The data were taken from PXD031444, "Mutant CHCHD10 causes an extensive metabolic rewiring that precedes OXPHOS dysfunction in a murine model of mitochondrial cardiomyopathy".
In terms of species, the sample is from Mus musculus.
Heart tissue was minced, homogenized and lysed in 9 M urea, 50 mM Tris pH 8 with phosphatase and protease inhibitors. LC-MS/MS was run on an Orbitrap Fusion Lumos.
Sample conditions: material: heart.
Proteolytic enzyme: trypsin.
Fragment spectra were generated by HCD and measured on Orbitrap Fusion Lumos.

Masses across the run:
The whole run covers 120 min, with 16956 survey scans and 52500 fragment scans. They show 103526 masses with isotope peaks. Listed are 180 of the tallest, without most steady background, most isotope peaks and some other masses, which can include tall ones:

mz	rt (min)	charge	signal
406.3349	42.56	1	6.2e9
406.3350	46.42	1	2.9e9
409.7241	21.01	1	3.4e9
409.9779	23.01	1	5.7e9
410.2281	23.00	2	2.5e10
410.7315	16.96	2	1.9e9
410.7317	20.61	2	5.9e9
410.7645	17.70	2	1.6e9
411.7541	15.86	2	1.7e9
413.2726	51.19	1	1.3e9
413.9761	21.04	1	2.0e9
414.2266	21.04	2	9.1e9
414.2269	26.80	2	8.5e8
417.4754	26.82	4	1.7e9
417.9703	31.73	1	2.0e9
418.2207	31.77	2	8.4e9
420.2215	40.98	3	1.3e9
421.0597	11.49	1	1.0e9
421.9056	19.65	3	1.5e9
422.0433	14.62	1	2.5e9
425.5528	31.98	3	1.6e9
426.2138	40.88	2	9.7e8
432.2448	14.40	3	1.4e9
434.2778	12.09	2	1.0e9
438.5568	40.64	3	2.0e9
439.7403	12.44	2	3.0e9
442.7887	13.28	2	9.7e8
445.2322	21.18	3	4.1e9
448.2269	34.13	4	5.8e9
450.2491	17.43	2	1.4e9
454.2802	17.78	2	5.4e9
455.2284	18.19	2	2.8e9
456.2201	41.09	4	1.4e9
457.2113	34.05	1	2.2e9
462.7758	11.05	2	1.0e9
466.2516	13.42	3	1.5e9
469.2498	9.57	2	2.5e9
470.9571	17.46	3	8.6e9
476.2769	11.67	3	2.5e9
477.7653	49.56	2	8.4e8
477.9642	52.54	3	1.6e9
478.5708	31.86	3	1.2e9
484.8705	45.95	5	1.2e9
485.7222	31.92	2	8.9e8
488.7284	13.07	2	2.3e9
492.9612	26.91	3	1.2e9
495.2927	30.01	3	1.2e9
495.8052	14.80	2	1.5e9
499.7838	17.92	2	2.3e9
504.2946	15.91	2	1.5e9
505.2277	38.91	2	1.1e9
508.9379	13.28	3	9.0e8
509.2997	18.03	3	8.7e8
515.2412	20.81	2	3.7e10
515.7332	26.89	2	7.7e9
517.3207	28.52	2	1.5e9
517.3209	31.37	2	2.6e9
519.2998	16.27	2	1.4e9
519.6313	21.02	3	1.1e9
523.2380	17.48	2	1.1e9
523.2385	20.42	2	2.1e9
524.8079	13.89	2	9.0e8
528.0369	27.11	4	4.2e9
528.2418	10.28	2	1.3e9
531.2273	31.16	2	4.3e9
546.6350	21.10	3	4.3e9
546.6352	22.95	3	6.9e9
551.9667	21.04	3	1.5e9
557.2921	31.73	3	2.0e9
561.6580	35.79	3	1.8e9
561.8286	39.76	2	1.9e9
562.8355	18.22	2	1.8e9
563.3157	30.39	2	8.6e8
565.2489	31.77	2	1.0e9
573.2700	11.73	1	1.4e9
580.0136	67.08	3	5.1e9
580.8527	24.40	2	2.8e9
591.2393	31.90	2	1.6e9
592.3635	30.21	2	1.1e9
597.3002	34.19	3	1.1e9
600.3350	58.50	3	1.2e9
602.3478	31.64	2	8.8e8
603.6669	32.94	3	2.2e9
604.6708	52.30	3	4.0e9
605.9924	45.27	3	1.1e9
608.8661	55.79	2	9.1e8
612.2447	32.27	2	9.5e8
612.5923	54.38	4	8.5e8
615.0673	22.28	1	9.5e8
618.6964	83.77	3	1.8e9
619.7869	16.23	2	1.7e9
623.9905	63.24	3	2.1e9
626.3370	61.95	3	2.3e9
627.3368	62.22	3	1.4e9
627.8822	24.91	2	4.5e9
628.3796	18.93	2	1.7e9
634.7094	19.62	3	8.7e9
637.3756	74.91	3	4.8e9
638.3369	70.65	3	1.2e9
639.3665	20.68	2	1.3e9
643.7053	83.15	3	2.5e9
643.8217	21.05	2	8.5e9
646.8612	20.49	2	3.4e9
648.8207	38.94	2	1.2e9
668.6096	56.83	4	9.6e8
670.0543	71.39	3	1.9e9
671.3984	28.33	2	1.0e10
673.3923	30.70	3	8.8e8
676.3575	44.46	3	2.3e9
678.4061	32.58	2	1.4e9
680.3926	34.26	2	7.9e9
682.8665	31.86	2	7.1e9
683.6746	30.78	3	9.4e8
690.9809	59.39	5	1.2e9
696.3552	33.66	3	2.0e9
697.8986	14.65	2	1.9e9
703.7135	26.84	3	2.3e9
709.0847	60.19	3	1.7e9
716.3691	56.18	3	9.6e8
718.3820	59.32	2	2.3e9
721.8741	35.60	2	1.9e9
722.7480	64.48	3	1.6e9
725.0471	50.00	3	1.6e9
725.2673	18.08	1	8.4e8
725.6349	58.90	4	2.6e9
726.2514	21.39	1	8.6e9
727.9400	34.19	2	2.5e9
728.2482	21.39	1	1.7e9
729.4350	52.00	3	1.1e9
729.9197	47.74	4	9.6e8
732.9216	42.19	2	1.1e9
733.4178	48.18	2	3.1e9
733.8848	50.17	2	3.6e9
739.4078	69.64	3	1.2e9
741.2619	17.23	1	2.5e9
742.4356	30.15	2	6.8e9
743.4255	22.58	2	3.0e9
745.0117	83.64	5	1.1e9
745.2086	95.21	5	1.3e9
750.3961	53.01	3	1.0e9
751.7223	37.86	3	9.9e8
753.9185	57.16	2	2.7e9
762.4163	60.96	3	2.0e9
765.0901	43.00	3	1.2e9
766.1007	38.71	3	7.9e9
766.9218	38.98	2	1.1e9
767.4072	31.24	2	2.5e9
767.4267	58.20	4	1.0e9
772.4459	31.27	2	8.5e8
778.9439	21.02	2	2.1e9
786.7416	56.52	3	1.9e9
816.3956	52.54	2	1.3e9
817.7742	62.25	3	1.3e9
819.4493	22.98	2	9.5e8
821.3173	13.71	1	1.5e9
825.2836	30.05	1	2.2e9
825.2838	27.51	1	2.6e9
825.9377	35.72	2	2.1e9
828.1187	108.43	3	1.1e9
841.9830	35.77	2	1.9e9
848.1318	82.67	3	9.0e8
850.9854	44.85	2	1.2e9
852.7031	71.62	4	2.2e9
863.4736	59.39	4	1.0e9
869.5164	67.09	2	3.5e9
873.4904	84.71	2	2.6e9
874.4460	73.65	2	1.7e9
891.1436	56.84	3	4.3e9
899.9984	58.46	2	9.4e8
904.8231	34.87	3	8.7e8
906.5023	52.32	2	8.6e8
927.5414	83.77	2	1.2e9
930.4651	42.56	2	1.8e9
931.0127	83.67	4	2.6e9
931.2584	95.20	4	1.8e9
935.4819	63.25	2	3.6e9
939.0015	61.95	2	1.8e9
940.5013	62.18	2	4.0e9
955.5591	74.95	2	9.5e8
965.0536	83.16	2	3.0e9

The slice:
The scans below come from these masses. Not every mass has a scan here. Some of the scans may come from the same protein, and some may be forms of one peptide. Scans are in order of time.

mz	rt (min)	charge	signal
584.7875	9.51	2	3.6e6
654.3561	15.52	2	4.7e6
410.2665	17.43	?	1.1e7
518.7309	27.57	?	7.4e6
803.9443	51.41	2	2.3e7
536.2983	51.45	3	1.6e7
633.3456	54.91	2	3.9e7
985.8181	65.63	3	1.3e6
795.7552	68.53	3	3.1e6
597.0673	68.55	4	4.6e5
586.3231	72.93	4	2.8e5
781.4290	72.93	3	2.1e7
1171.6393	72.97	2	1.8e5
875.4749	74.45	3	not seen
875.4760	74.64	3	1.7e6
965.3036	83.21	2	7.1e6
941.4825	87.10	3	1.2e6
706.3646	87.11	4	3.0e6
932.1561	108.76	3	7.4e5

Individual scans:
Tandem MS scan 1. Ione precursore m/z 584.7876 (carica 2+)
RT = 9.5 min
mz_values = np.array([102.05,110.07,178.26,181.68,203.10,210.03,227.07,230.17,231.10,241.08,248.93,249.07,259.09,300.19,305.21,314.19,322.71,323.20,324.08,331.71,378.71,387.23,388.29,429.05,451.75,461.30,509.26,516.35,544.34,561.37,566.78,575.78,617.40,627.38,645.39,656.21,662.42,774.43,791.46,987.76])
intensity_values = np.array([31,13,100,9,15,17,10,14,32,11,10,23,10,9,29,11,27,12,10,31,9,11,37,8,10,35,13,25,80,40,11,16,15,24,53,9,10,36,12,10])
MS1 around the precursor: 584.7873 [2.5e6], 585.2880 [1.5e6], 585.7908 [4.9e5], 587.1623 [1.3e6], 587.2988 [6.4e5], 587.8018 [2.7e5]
Peak annotations:
m/z 102.05: imm. E
m/z 249.07: y_2
m/z 305.21: cleaved tag
m/z 387.23: b_4-H2O++
m/z 451.75: b_5-H2O++
m/z 509.26: b_6-H2O++
m/z 544.34: b_2-NH3
m/z 561.37: b_2
m/z 575.78: precursor-H2O++
m/z 645.39: b_3-NH3
m/z 662.42: b_3
m/z 774.43: b_4-NH3
m/z 791.46: b_4
Assignment: QK(tmtpro)TEEDD [0.95]

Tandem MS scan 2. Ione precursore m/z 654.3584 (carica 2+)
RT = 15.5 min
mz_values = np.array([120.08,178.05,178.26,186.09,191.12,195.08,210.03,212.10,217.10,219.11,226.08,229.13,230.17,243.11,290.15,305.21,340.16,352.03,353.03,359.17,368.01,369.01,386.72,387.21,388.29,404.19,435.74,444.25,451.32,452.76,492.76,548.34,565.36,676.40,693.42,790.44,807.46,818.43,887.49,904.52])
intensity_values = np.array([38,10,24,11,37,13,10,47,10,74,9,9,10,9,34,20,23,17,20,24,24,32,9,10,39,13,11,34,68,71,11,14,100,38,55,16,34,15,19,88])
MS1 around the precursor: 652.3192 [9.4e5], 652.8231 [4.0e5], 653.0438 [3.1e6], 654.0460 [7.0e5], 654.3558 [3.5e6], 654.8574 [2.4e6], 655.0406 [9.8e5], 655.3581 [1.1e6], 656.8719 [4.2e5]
Peak annotations:
m/z 120.08: imm. F
m/z 186.09: int(AN)
m/z 191.12: a_2
m/z 212.10: int(NP)
m/z 219.11: b_2
m/z 243.11: int(NQ)
m/z 290.15: b_3
m/z 305.21: cleaved tag
m/z 340.16: int(PNQ)
m/z 404.19: b_4
m/z 444.25: y_5-NH3++
m/z 451.32: y_1
m/z 452.76: y_5++
m/z 548.34: y_2-NH3
m/z 565.36: y_2
m/z 676.40: y_3-NH3
m/z 693.42: y_3
m/z 790.44: y_4-NH3
m/z 807.46: y_4
m/z 887.49: y_5-NH3
m/z 904.52: y_5
Assignment: FAANPNQNK(tmtpro) [0.99]

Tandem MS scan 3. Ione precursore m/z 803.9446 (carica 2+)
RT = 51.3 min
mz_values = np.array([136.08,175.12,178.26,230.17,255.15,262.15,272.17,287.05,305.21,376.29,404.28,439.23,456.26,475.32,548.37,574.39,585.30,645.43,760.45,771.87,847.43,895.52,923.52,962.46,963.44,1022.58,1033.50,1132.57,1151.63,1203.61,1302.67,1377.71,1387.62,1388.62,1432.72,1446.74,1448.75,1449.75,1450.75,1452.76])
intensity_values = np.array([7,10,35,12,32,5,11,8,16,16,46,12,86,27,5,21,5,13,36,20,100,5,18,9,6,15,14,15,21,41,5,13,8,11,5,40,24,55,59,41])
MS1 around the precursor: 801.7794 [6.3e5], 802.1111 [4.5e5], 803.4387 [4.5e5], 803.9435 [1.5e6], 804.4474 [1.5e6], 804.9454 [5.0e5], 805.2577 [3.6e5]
Peak annotations:
m/z 136.08: imm. Y
m/z 175.12: y_1
m/z 255.15: y_2-NH3
m/z 272.17: y_2
m/z 305.21: cleaved tag
m/z 376.29: a_1
m/z 404.28: b_1
m/z 439.23: y_4-NH3
m/z 456.26: y_4
m/z 475.32: b_2
m/z 574.39: b_3
m/z 585.30: y_5
m/z 645.43: b_4
m/z 760.45: b_5
m/z 847.43: y_7
m/z 895.52: a_6
m/z 923.52: b_6
m/z 962.46: y_8
m/z 1022.58: b_7
m/z 1033.50: y_9
m/z 1132.57: y_10
m/z 1151.63: b_8
m/z 1203.61: y_11
Assignment: (tmtpro)-VAVADYVEPSPR [0.99]

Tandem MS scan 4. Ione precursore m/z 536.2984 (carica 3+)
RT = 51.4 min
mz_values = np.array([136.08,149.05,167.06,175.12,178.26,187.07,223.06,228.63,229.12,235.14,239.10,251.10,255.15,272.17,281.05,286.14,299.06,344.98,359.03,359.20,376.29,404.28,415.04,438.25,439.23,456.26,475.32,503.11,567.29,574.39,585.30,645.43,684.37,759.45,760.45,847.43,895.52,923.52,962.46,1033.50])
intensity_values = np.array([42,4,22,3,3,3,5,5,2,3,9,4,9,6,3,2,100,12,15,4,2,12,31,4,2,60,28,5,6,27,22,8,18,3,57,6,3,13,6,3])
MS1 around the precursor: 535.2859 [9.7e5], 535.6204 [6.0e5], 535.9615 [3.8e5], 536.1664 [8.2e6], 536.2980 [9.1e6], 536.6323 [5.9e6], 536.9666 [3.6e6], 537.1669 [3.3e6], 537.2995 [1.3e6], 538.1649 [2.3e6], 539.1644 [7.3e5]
The same neutral mass as scan 3, in a different charge state and at about the same time. Recurring here: scan 3's b_6, y_1, y_2, y_4, y_5, y_7, y_8 and y_9.
Peak annotations:
m/z 136.08: imm. Y
m/z 175.12: y_1
m/z 187.07: int(AD)
m/z 228.63: y_4++
m/z 229.12: int(VE)
m/z 255.15: y_2-NH3
m/z 272.17: y_2
m/z 286.14: int(VAD)
m/z 359.20: y_3
m/z 376.29: a_1
m/z 404.28: b_1
m/z 438.25: y_4-H2O
m/z 439.23: y_4-NH3
m/z 456.26: y_4
m/z 475.32: b_2
m/z 567.29: y_5-H2O
m/z 574.39: b_3
m/z 585.30: y_5
m/z 645.43: b_4
m/z 684.37: y_6
m/z 760.45: b_5
m/z 847.43: y_7
m/z 895.52: a_6
m/z 923.52: b_6
m/z 962.46: y_8
m/z 1033.50: y_9
Assignment: (tmtpro)-VAVADYVEPSPR [0.99]

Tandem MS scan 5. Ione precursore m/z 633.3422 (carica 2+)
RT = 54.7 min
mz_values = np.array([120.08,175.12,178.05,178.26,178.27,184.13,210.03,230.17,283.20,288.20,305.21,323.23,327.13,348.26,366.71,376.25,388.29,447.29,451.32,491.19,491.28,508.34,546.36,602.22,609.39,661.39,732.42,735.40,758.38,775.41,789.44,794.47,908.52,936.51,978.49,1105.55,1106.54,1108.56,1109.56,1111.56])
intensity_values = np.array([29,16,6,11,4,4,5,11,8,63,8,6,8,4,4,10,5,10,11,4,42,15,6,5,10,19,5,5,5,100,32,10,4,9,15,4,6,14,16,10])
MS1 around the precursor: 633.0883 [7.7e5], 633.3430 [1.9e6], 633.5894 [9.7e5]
Peak annotations:
m/z 120.08: imm. F
m/z 175.12: y_1
m/z 288.20: y_2
m/z 305.21: cleaved tag
m/z 348.26: a_1
m/z 376.25: b_1
m/z 491.28: b_2
m/z 735.40: b_4
m/z 758.38: y_6-NH3
m/z 775.41: y_6
m/z 978.49: b_6
Assignment: (tmtpro)-ADPFQDLR [0.95]
Likely interfering peptide: (tmtpro)-AAVDAGFVPNDM(ox)QVGQTGK(tmtpro) (4+, m/z 633.09): b_2 447.29, y_1 451.32, y_2 508.34, b_3 546.36, y_3 609.39, b_4 661.39, b_5 732.42, b_6 789.44, y_5 794.47, b_7 936.51

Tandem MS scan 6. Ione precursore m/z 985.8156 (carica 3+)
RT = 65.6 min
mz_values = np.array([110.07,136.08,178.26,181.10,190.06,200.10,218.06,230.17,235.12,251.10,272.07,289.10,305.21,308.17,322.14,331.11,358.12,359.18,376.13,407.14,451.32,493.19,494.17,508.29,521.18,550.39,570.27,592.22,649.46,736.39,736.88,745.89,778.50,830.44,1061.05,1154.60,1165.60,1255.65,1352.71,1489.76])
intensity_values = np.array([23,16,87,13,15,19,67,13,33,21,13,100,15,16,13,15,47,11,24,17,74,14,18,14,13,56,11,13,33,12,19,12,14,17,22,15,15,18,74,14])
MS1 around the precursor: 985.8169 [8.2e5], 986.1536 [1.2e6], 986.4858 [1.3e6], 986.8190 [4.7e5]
Peak annotations:
m/z 110.07: imm. H
m/z 136.08: imm. Y
m/z 190.06: a_2
m/z 200.10: int(AQ)
m/z 218.06: b_2
m/z 235.12: int(HP)
m/z 251.10: int(SY)
m/z 289.10: b_3
m/z 305.21: cleaved tag
m/z 308.17: int(GIH)
m/z 322.14: int(ASY)
m/z 358.12: b_4-H2O
m/z 359.18: int(QVM)
m/z 376.13: b_4
m/z 451.32: y_1
m/z 521.18: b_5-H2O
m/z 550.39: y_2
m/z 592.22: b_6-H2O
m/z 649.46: y_3
m/z 736.39: y_10-H2O++
m/z 736.88: y_10-H2O++ isotope
m/z 778.50: y_4
m/z 830.44: y_12++
m/z 1154.60: y_7
m/z 1255.65: y_8
m/z 1352.71: y_9
m/z 1489.76: y_10
Assignment: C(cam)GASYAQVMQTVGIHPTC(cam)SEEVVK(tmtpro) [0.99]

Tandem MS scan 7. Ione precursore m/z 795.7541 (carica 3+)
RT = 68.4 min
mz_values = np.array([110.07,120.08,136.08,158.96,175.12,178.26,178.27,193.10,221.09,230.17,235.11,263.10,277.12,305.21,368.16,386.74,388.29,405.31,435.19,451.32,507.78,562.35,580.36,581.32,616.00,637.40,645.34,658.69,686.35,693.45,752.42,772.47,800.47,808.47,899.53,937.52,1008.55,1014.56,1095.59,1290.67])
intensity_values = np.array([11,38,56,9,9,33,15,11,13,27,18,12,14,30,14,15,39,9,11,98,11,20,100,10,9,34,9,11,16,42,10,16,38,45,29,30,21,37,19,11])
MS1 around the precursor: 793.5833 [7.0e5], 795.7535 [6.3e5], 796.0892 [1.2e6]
Peak annotations:
m/z 120.08: imm. F
m/z 136.08: imm. Y
m/z 193.10: int(GY-CO)
m/z 221.09: int(GY)
m/z 235.11: int(DF-CO)
m/z 263.10: int(DF)
m/z 277.12: int(FE)
m/z 305.21: cleaved tag
m/z 368.16: int(FGY)
m/z 405.31: a_1
m/z 435.19: int(GYVD)
m/z 451.32: y_1
m/z 507.78: b_6++
m/z 562.35: y_2-H2O
m/z 580.36: y_2
m/z 581.32: b_7++
m/z 637.40: b_3
m/z 686.35: y_9++
m/z 693.45: y_3
m/z 772.47: a_4
m/z 800.47: b_4
m/z 808.47: y_4
m/z 899.53: b_5
m/z 937.52: y_5
m/z 1008.55: y_6
m/z 1014.56: b_6
m/z 1095.59: y_7
m/z 1290.67: b_8
Assignment: K(tmtpro)FGYVDFESAEDLEK(tmtpro) [0.90]; else (tmtpro)-KFGYVDFESAEDLEK(tmtpro) [0.10]

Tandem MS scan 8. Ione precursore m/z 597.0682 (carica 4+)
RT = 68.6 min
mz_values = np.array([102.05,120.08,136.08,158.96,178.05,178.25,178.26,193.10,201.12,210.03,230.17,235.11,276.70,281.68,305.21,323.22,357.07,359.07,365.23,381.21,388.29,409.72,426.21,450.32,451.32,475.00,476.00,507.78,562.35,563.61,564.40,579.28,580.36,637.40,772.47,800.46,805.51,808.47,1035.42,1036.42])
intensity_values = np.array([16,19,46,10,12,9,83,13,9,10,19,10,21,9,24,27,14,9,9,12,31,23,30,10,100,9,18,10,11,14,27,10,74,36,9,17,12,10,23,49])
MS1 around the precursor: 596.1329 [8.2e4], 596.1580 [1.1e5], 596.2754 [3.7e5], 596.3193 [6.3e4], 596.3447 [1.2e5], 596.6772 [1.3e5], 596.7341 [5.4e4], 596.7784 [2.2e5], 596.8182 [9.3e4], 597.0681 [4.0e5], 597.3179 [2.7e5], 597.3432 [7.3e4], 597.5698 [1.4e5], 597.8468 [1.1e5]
The same neutral mass as scan 7, at another charge and at about the same time. Recurring here: that scan's b_3, b_4, b_6++, y_1, y_2 and y_4.
Peak annotations:
m/z 102.05: imm. E
m/z 120.08: imm. F
m/z 136.08: imm. Y
m/z 281.68: y_2-H2O++
m/z 305.21: cleaved tag
m/z 451.32: y_1
m/z 507.78: b_6++
m/z 562.35: y_2-H2O
m/z 580.36: y_2
m/z 637.40: b_3
m/z 772.47: a_4
m/z 800.46: b_4
m/z 808.47: y_4
Assignment: K(tmtpro)FGYVDFESAEDLEK(tmtpro) [0.85]; else (tmtpro)-KFGYVDFESAEDLEK(tmtpro) [0.05]

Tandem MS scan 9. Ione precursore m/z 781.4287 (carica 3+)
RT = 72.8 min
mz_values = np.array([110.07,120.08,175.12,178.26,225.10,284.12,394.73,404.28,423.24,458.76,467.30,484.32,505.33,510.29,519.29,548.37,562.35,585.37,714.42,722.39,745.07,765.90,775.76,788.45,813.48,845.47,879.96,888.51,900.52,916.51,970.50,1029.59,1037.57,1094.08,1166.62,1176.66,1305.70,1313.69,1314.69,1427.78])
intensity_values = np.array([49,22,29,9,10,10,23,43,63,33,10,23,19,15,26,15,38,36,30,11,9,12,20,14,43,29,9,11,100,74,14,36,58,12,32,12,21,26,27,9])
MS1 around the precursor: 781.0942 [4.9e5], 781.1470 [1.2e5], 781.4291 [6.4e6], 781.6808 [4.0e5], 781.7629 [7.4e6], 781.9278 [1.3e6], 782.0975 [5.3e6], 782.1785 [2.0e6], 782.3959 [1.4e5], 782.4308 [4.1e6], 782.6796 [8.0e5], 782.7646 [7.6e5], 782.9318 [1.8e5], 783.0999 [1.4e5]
Peak annotations:
m/z 110.07: imm. H
m/z 120.08: imm. F
m/z 175.12: y_1
m/z 225.10: int(HS)
m/z 284.12: int(GPE)
m/z 404.28: b_1
m/z 467.30: y_4-NH3
m/z 484.32: y_4
m/z 505.33: b_2
m/z 510.29: y_9-H2O++
m/z 519.29: y_9++
m/z 562.35: b_3
m/z 585.37: y_5
m/z 714.42: y_6
m/z 775.76: precursor-NH3+++
m/z 788.45: b_5
m/z 813.48: y_7
m/z 845.47: b_6
m/z 888.51: a_7
m/z 900.52: y_8
m/z 916.51: b_7
m/z 1029.59: b_8
m/z 1037.57: y_9
m/z 1166.62: y_10
m/z 1176.66: b_9
m/z 1305.70: b_10
m/z 1313.69: y_11
m/z 1314.69: y_11 isotope
Assignment: (tmtpro)-VTGPEGALFEHSVETPLVR [0.99]

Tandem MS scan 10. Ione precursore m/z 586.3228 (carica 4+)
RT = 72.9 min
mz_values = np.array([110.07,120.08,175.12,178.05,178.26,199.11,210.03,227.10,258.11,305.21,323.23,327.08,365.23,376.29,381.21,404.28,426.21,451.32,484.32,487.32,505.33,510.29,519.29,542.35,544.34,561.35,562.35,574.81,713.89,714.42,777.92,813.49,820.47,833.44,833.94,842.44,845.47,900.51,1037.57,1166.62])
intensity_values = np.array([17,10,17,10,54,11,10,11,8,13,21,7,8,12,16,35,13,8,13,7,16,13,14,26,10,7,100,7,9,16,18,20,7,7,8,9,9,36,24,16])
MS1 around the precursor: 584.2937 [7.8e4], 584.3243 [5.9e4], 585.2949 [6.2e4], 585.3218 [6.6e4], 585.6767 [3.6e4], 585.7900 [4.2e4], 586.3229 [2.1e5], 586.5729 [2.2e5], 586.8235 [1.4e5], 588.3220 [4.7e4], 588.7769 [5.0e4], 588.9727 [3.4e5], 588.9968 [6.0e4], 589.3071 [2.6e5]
Same neutral mass as scan 9, in a different charge state and at about the same time. The peaks in common include that scan's y_1, y_4, y_6, y_7, y_8, y_9, y_9++ and y_10.
Peak annotations:
m/z 110.07: imm. H
m/z 120.08: imm. F
m/z 175.12: y_1
m/z 199.11: int(TP)
m/z 227.10: int(PE)
m/z 258.11: int(EGA)
m/z 305.21: cleaved tag
m/z 376.29: a_1
m/z 404.28: b_1
m/z 484.32: y_4
m/z 487.32: b_2-H2O
m/z 505.33: b_2
m/z 510.29: y_9-H2O++
m/z 519.29: y_9++
m/z 544.34: b_3-H2O
m/z 562.35: b_3
m/z 574.81: y_10-H2O++
m/z 713.89: y_12++
m/z 714.42: y_6
m/z 777.92: y_14++
m/z 813.49: y_7
m/z 833.44: y_15-H2O++
m/z 833.94: y_15-NH3++
m/z 842.44: y_15++
m/z 845.47: b_6
m/z 900.51: y_8
m/z 1037.57: y_9
m/z 1166.62: y_10
Assignment: (tmtpro)-VTGPEGALFEHSVETPLVR [0.99]

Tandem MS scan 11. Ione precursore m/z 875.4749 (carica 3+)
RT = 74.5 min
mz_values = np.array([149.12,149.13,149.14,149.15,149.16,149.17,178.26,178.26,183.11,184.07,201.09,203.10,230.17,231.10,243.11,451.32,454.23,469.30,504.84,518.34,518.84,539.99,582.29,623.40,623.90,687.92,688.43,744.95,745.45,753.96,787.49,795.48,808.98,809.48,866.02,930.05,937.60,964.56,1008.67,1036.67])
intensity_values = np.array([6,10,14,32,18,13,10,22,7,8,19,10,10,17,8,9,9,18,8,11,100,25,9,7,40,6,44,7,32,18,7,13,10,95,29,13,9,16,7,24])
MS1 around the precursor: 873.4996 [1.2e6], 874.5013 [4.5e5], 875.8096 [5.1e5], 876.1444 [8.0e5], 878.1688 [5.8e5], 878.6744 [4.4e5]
Peak annotations:
m/z 201.09: y_2-H2O
m/z 203.10: int(TE-CO)
m/z 231.10: int(TE)
m/z 243.11: int(NQ)
m/z 454.23: int(PLEN)
m/z 469.30: b_3++
m/z 518.84: b_4++
m/z 582.29: int(PLENQ)
m/z 623.90: b_6++
m/z 688.43: b_7++
m/z 745.45: b_8++
m/z 809.48: b_9++
m/z 866.02: b_10++
m/z 930.05: b_11++
m/z 937.60: b_3
m/z 964.56: b_12-H2O++
m/z 1008.67: a_4
m/z 1036.67: b_4
Assignment: (tmtpro)-AK(tmtpro)EVPLENQLQSMEVTEA [0.90]

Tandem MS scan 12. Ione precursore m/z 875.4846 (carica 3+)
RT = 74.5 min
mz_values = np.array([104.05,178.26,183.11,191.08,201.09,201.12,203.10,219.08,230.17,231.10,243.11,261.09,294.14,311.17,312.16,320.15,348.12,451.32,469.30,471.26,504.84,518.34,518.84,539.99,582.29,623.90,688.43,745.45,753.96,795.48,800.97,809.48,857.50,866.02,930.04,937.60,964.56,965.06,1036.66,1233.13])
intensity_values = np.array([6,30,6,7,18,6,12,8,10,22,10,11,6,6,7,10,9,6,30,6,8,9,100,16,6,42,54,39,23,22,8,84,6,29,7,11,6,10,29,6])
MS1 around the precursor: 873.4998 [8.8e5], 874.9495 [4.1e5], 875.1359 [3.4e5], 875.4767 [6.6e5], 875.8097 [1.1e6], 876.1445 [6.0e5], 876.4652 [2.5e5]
The same precursor as scan 11 and at about the same time. The peaks in common include scan 11's b_4, b_4++, b_6++, b_7++, b_8++, b_9++, b_10++ and b_11++.
Peak annotations:
m/z 104.05: imm. M
m/z 183.11: int(VT-H2O)
m/z 191.08: int(SM-CO)
m/z 201.09: y_2-H2O
m/z 201.12: int(VT)
m/z 203.10: int(TE-CO)
m/z 219.08: int(SM)
m/z 231.10: int(TE)
m/z 243.11: int(NQ)
m/z 261.09: int(ME)
m/z 320.15: y_3
m/z 348.12: int(SME)
m/z 469.30: b_3++
m/z 518.84: b_4++
m/z 582.29: int(PLENQ)
m/z 623.90: b_6++
m/z 688.43: b_7++
m/z 745.45: b_8++
m/z 800.97: b_9-NH3++
m/z 809.48: b_9++
m/z 857.50: b_10-NH3++
m/z 866.02: b_10++
m/z 930.04: b_11++
m/z 937.60: b_3
m/z 964.56: b_12-H2O++
m/z 965.06: b_12-NH3++
m/z 1036.66: b_4
Assignment: (tmtpro)-AK(tmtpro)EVPLENQLQSMEVTEA [0.90]

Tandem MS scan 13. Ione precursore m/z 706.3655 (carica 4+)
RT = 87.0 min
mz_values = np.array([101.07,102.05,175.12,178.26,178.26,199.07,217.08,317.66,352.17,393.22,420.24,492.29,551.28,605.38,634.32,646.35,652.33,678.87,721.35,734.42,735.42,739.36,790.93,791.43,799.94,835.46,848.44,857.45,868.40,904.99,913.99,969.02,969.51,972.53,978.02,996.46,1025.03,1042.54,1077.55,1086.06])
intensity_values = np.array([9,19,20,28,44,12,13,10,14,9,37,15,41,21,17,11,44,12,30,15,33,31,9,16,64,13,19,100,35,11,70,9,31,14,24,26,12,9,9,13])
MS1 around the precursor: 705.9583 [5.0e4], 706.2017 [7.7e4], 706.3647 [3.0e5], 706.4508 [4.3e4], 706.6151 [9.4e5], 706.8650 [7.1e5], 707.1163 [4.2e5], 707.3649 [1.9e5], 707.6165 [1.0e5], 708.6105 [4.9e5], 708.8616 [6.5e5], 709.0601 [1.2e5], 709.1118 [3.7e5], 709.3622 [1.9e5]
Peak annotations:
m/z 101.07: imm. Q
m/z 102.05: imm. E
m/z 175.12: y_1
m/z 199.07: int(SE-H2O)
m/z 217.08: int(SE)
m/z 393.22: y_3
m/z 420.24: b_1
m/z 492.29: y_4
m/z 551.28: b_2
m/z 605.38: y_5
m/z 634.32: b_3-H2O
m/z 652.33: b_3
m/z 678.87: y_11++
m/z 721.35: b_4-H2O
m/z 734.42: y_6
m/z 735.42: y_12++
m/z 739.36: b_4
m/z 790.93: y_13-H2O++
m/z 791.43: y_13-NH3++
m/z 799.94: y_13++
m/z 835.46: y_7
m/z 848.44: y_14-H2O++
m/z 857.45: y_14++
m/z 868.40: b_5
m/z 904.99: y_15-H2O++
m/z 913.99: y_15++
m/z 969.02: y_16-H2O++
m/z 969.51: y_16-NH3++
m/z 972.53: y_8
m/z 978.02: y_16++
m/z 996.46: b_6
m/z 1042.54: y_17++
m/z 1077.55: y_18-NH3++
m/z 1086.06: y_18++
Assignment: (tmtpro)-DMTSEQLDEILRDHTEIVFAR [0.99]

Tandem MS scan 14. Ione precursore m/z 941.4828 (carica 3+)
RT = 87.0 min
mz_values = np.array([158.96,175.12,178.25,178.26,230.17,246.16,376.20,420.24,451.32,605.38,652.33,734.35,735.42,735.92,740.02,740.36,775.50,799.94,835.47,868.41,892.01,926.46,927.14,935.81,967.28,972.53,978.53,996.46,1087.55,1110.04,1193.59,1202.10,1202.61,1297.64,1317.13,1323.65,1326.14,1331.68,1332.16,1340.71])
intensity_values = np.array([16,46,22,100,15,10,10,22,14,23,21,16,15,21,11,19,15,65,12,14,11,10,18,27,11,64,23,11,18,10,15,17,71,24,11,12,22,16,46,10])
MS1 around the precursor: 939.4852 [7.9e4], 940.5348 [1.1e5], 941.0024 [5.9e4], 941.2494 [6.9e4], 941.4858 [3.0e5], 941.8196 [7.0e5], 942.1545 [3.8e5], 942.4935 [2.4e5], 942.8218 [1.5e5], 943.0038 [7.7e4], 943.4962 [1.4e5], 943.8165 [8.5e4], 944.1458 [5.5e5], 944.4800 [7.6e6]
The same neutral mass as scan 13, in a different charge state and at about the same time. Recurring here: scan 13's b_5, b_6, y_1, y_5, y_7, y_8, y_12++ and y_13++.
Peak annotations:
m/z 175.12: y_1
m/z 246.16: y_2
m/z 376.20: y_3-NH3
m/z 420.24: b_1
m/z 605.38: y_5
m/z 652.33: b_3
m/z 735.42: y_12++
m/z 735.92: y_12++ isotope
m/z 799.94: y_13++
m/z 835.47: y_7
m/z 868.41: b_5
m/z 935.81: precursor-NH3+++
m/z 972.53: y_8
m/z 996.46: b_6
m/z 1087.55: y_9
m/z 1193.59: y_20-NH3++
m/z 1202.10: y_20++
Assignment: (tmtpro)-DMTSEQLDEILRDHTEIVFAR [0.99]

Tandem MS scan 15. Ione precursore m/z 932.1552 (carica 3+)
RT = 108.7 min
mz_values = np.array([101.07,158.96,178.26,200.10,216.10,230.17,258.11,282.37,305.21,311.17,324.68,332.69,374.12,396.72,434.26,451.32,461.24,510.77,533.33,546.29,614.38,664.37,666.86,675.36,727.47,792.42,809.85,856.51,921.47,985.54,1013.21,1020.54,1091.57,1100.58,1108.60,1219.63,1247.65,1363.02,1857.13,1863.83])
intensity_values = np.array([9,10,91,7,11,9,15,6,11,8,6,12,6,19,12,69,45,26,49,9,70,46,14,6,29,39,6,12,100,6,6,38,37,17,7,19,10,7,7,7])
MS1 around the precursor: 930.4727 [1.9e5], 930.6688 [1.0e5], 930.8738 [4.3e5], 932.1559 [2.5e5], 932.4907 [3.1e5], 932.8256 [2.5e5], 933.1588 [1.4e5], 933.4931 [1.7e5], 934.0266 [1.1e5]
Peak annotations:
m/z 101.07: imm. Q
m/z 200.10: int(AQ)
m/z 216.10: int(SQ)
m/z 258.11: int(QE)
m/z 305.21: cleaved tag
m/z 374.12: int(DEE)
m/z 434.26: b_1
m/z 451.32: y_1
m/z 533.33: b_2
m/z 614.38: y_2
m/z 664.37: b_3
m/z 727.47: y_3
m/z 792.42: b_4
m/z 856.51: y_4
m/z 921.47: b_5
m/z 985.54: y_5
m/z 1020.54: b_6
m/z 1091.57: b_7
m/z 1100.58: y_6
m/z 1219.63: b_8
m/z 1247.65: y_7
Assignment: (tmtpro)-EVMQEVAQLSQFDEELYK(tmtpro) [0.99]

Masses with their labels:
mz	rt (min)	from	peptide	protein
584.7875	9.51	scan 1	QK(tmtpro)TEEDD	Ptma
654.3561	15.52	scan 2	FAANPNQNK(tmtpro)	Elavl1
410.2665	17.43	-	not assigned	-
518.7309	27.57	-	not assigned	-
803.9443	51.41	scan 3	(tmtpro)-VAVADYVEPSPR	Txnrd2
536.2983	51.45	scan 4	(tmtpro)-VAVADYVEPSPR	Txnrd2
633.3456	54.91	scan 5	(tmtpro)-ADPFQDLR	Sgcg
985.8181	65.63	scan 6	C(cam)GASYAQVMQTVGIHPTC(cam)SEEVVK(tmtpro)	Txnrd2
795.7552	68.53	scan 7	K(tmtpro)FGYVDFESAEDLEK(tmtpro) (site uncertain)	Ncl
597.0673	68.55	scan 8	K(tmtpro)FGYVDFESAEDLEK(tmtpro) (site uncertain)	Ncl
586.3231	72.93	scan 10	(tmtpro)-VTGPEGALFEHSVETPLVR	Sgcg
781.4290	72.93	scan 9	(tmtpro)-VTGPEGALFEHSVETPLVR	Sgcg
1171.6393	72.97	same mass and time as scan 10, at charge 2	(tmtpro)-VTGPEGALFEHSVETPLVR	Sgcg
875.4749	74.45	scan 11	(tmtpro)-AK(tmtpro)EVPLENQLQSMEVTEA	Sars1
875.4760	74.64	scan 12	(tmtpro)-AK(tmtpro)EVPLENQLQSMEVTEA	Sars1
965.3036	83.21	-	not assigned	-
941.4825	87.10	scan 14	(tmtpro)-DMTSEQLDEILRDHTEIVFAR	Atp1a2
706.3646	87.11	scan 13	(tmtpro)-DMTSEQLDEILRDHTEIVFAR	Atp1a2
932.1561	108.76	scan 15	(tmtpro)-EVMQEVAQLSQFDEELYK(tmtpro)	Sars1

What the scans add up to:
- Scans 3, 4 and 6: 2 peptides of Thioredoxin reductase 2, mitochondrial (Txnrd2, Q9JLT4). These scans cover residues 65-76 and 483-506 of its 524 residues.
- Scans 5, 9 and 10: 2 peptides of Gamma-sarcoglycan (Sgcg, P82348). These scans cover residues 167-193 of its 291 residues.
- Scans 11, 12 and 15: 2 peptides of Serine--tRNA ligase, cytoplasmic (Sars1, P26638). These scans cover residues 232-249 and 495-512 of its 512 residues.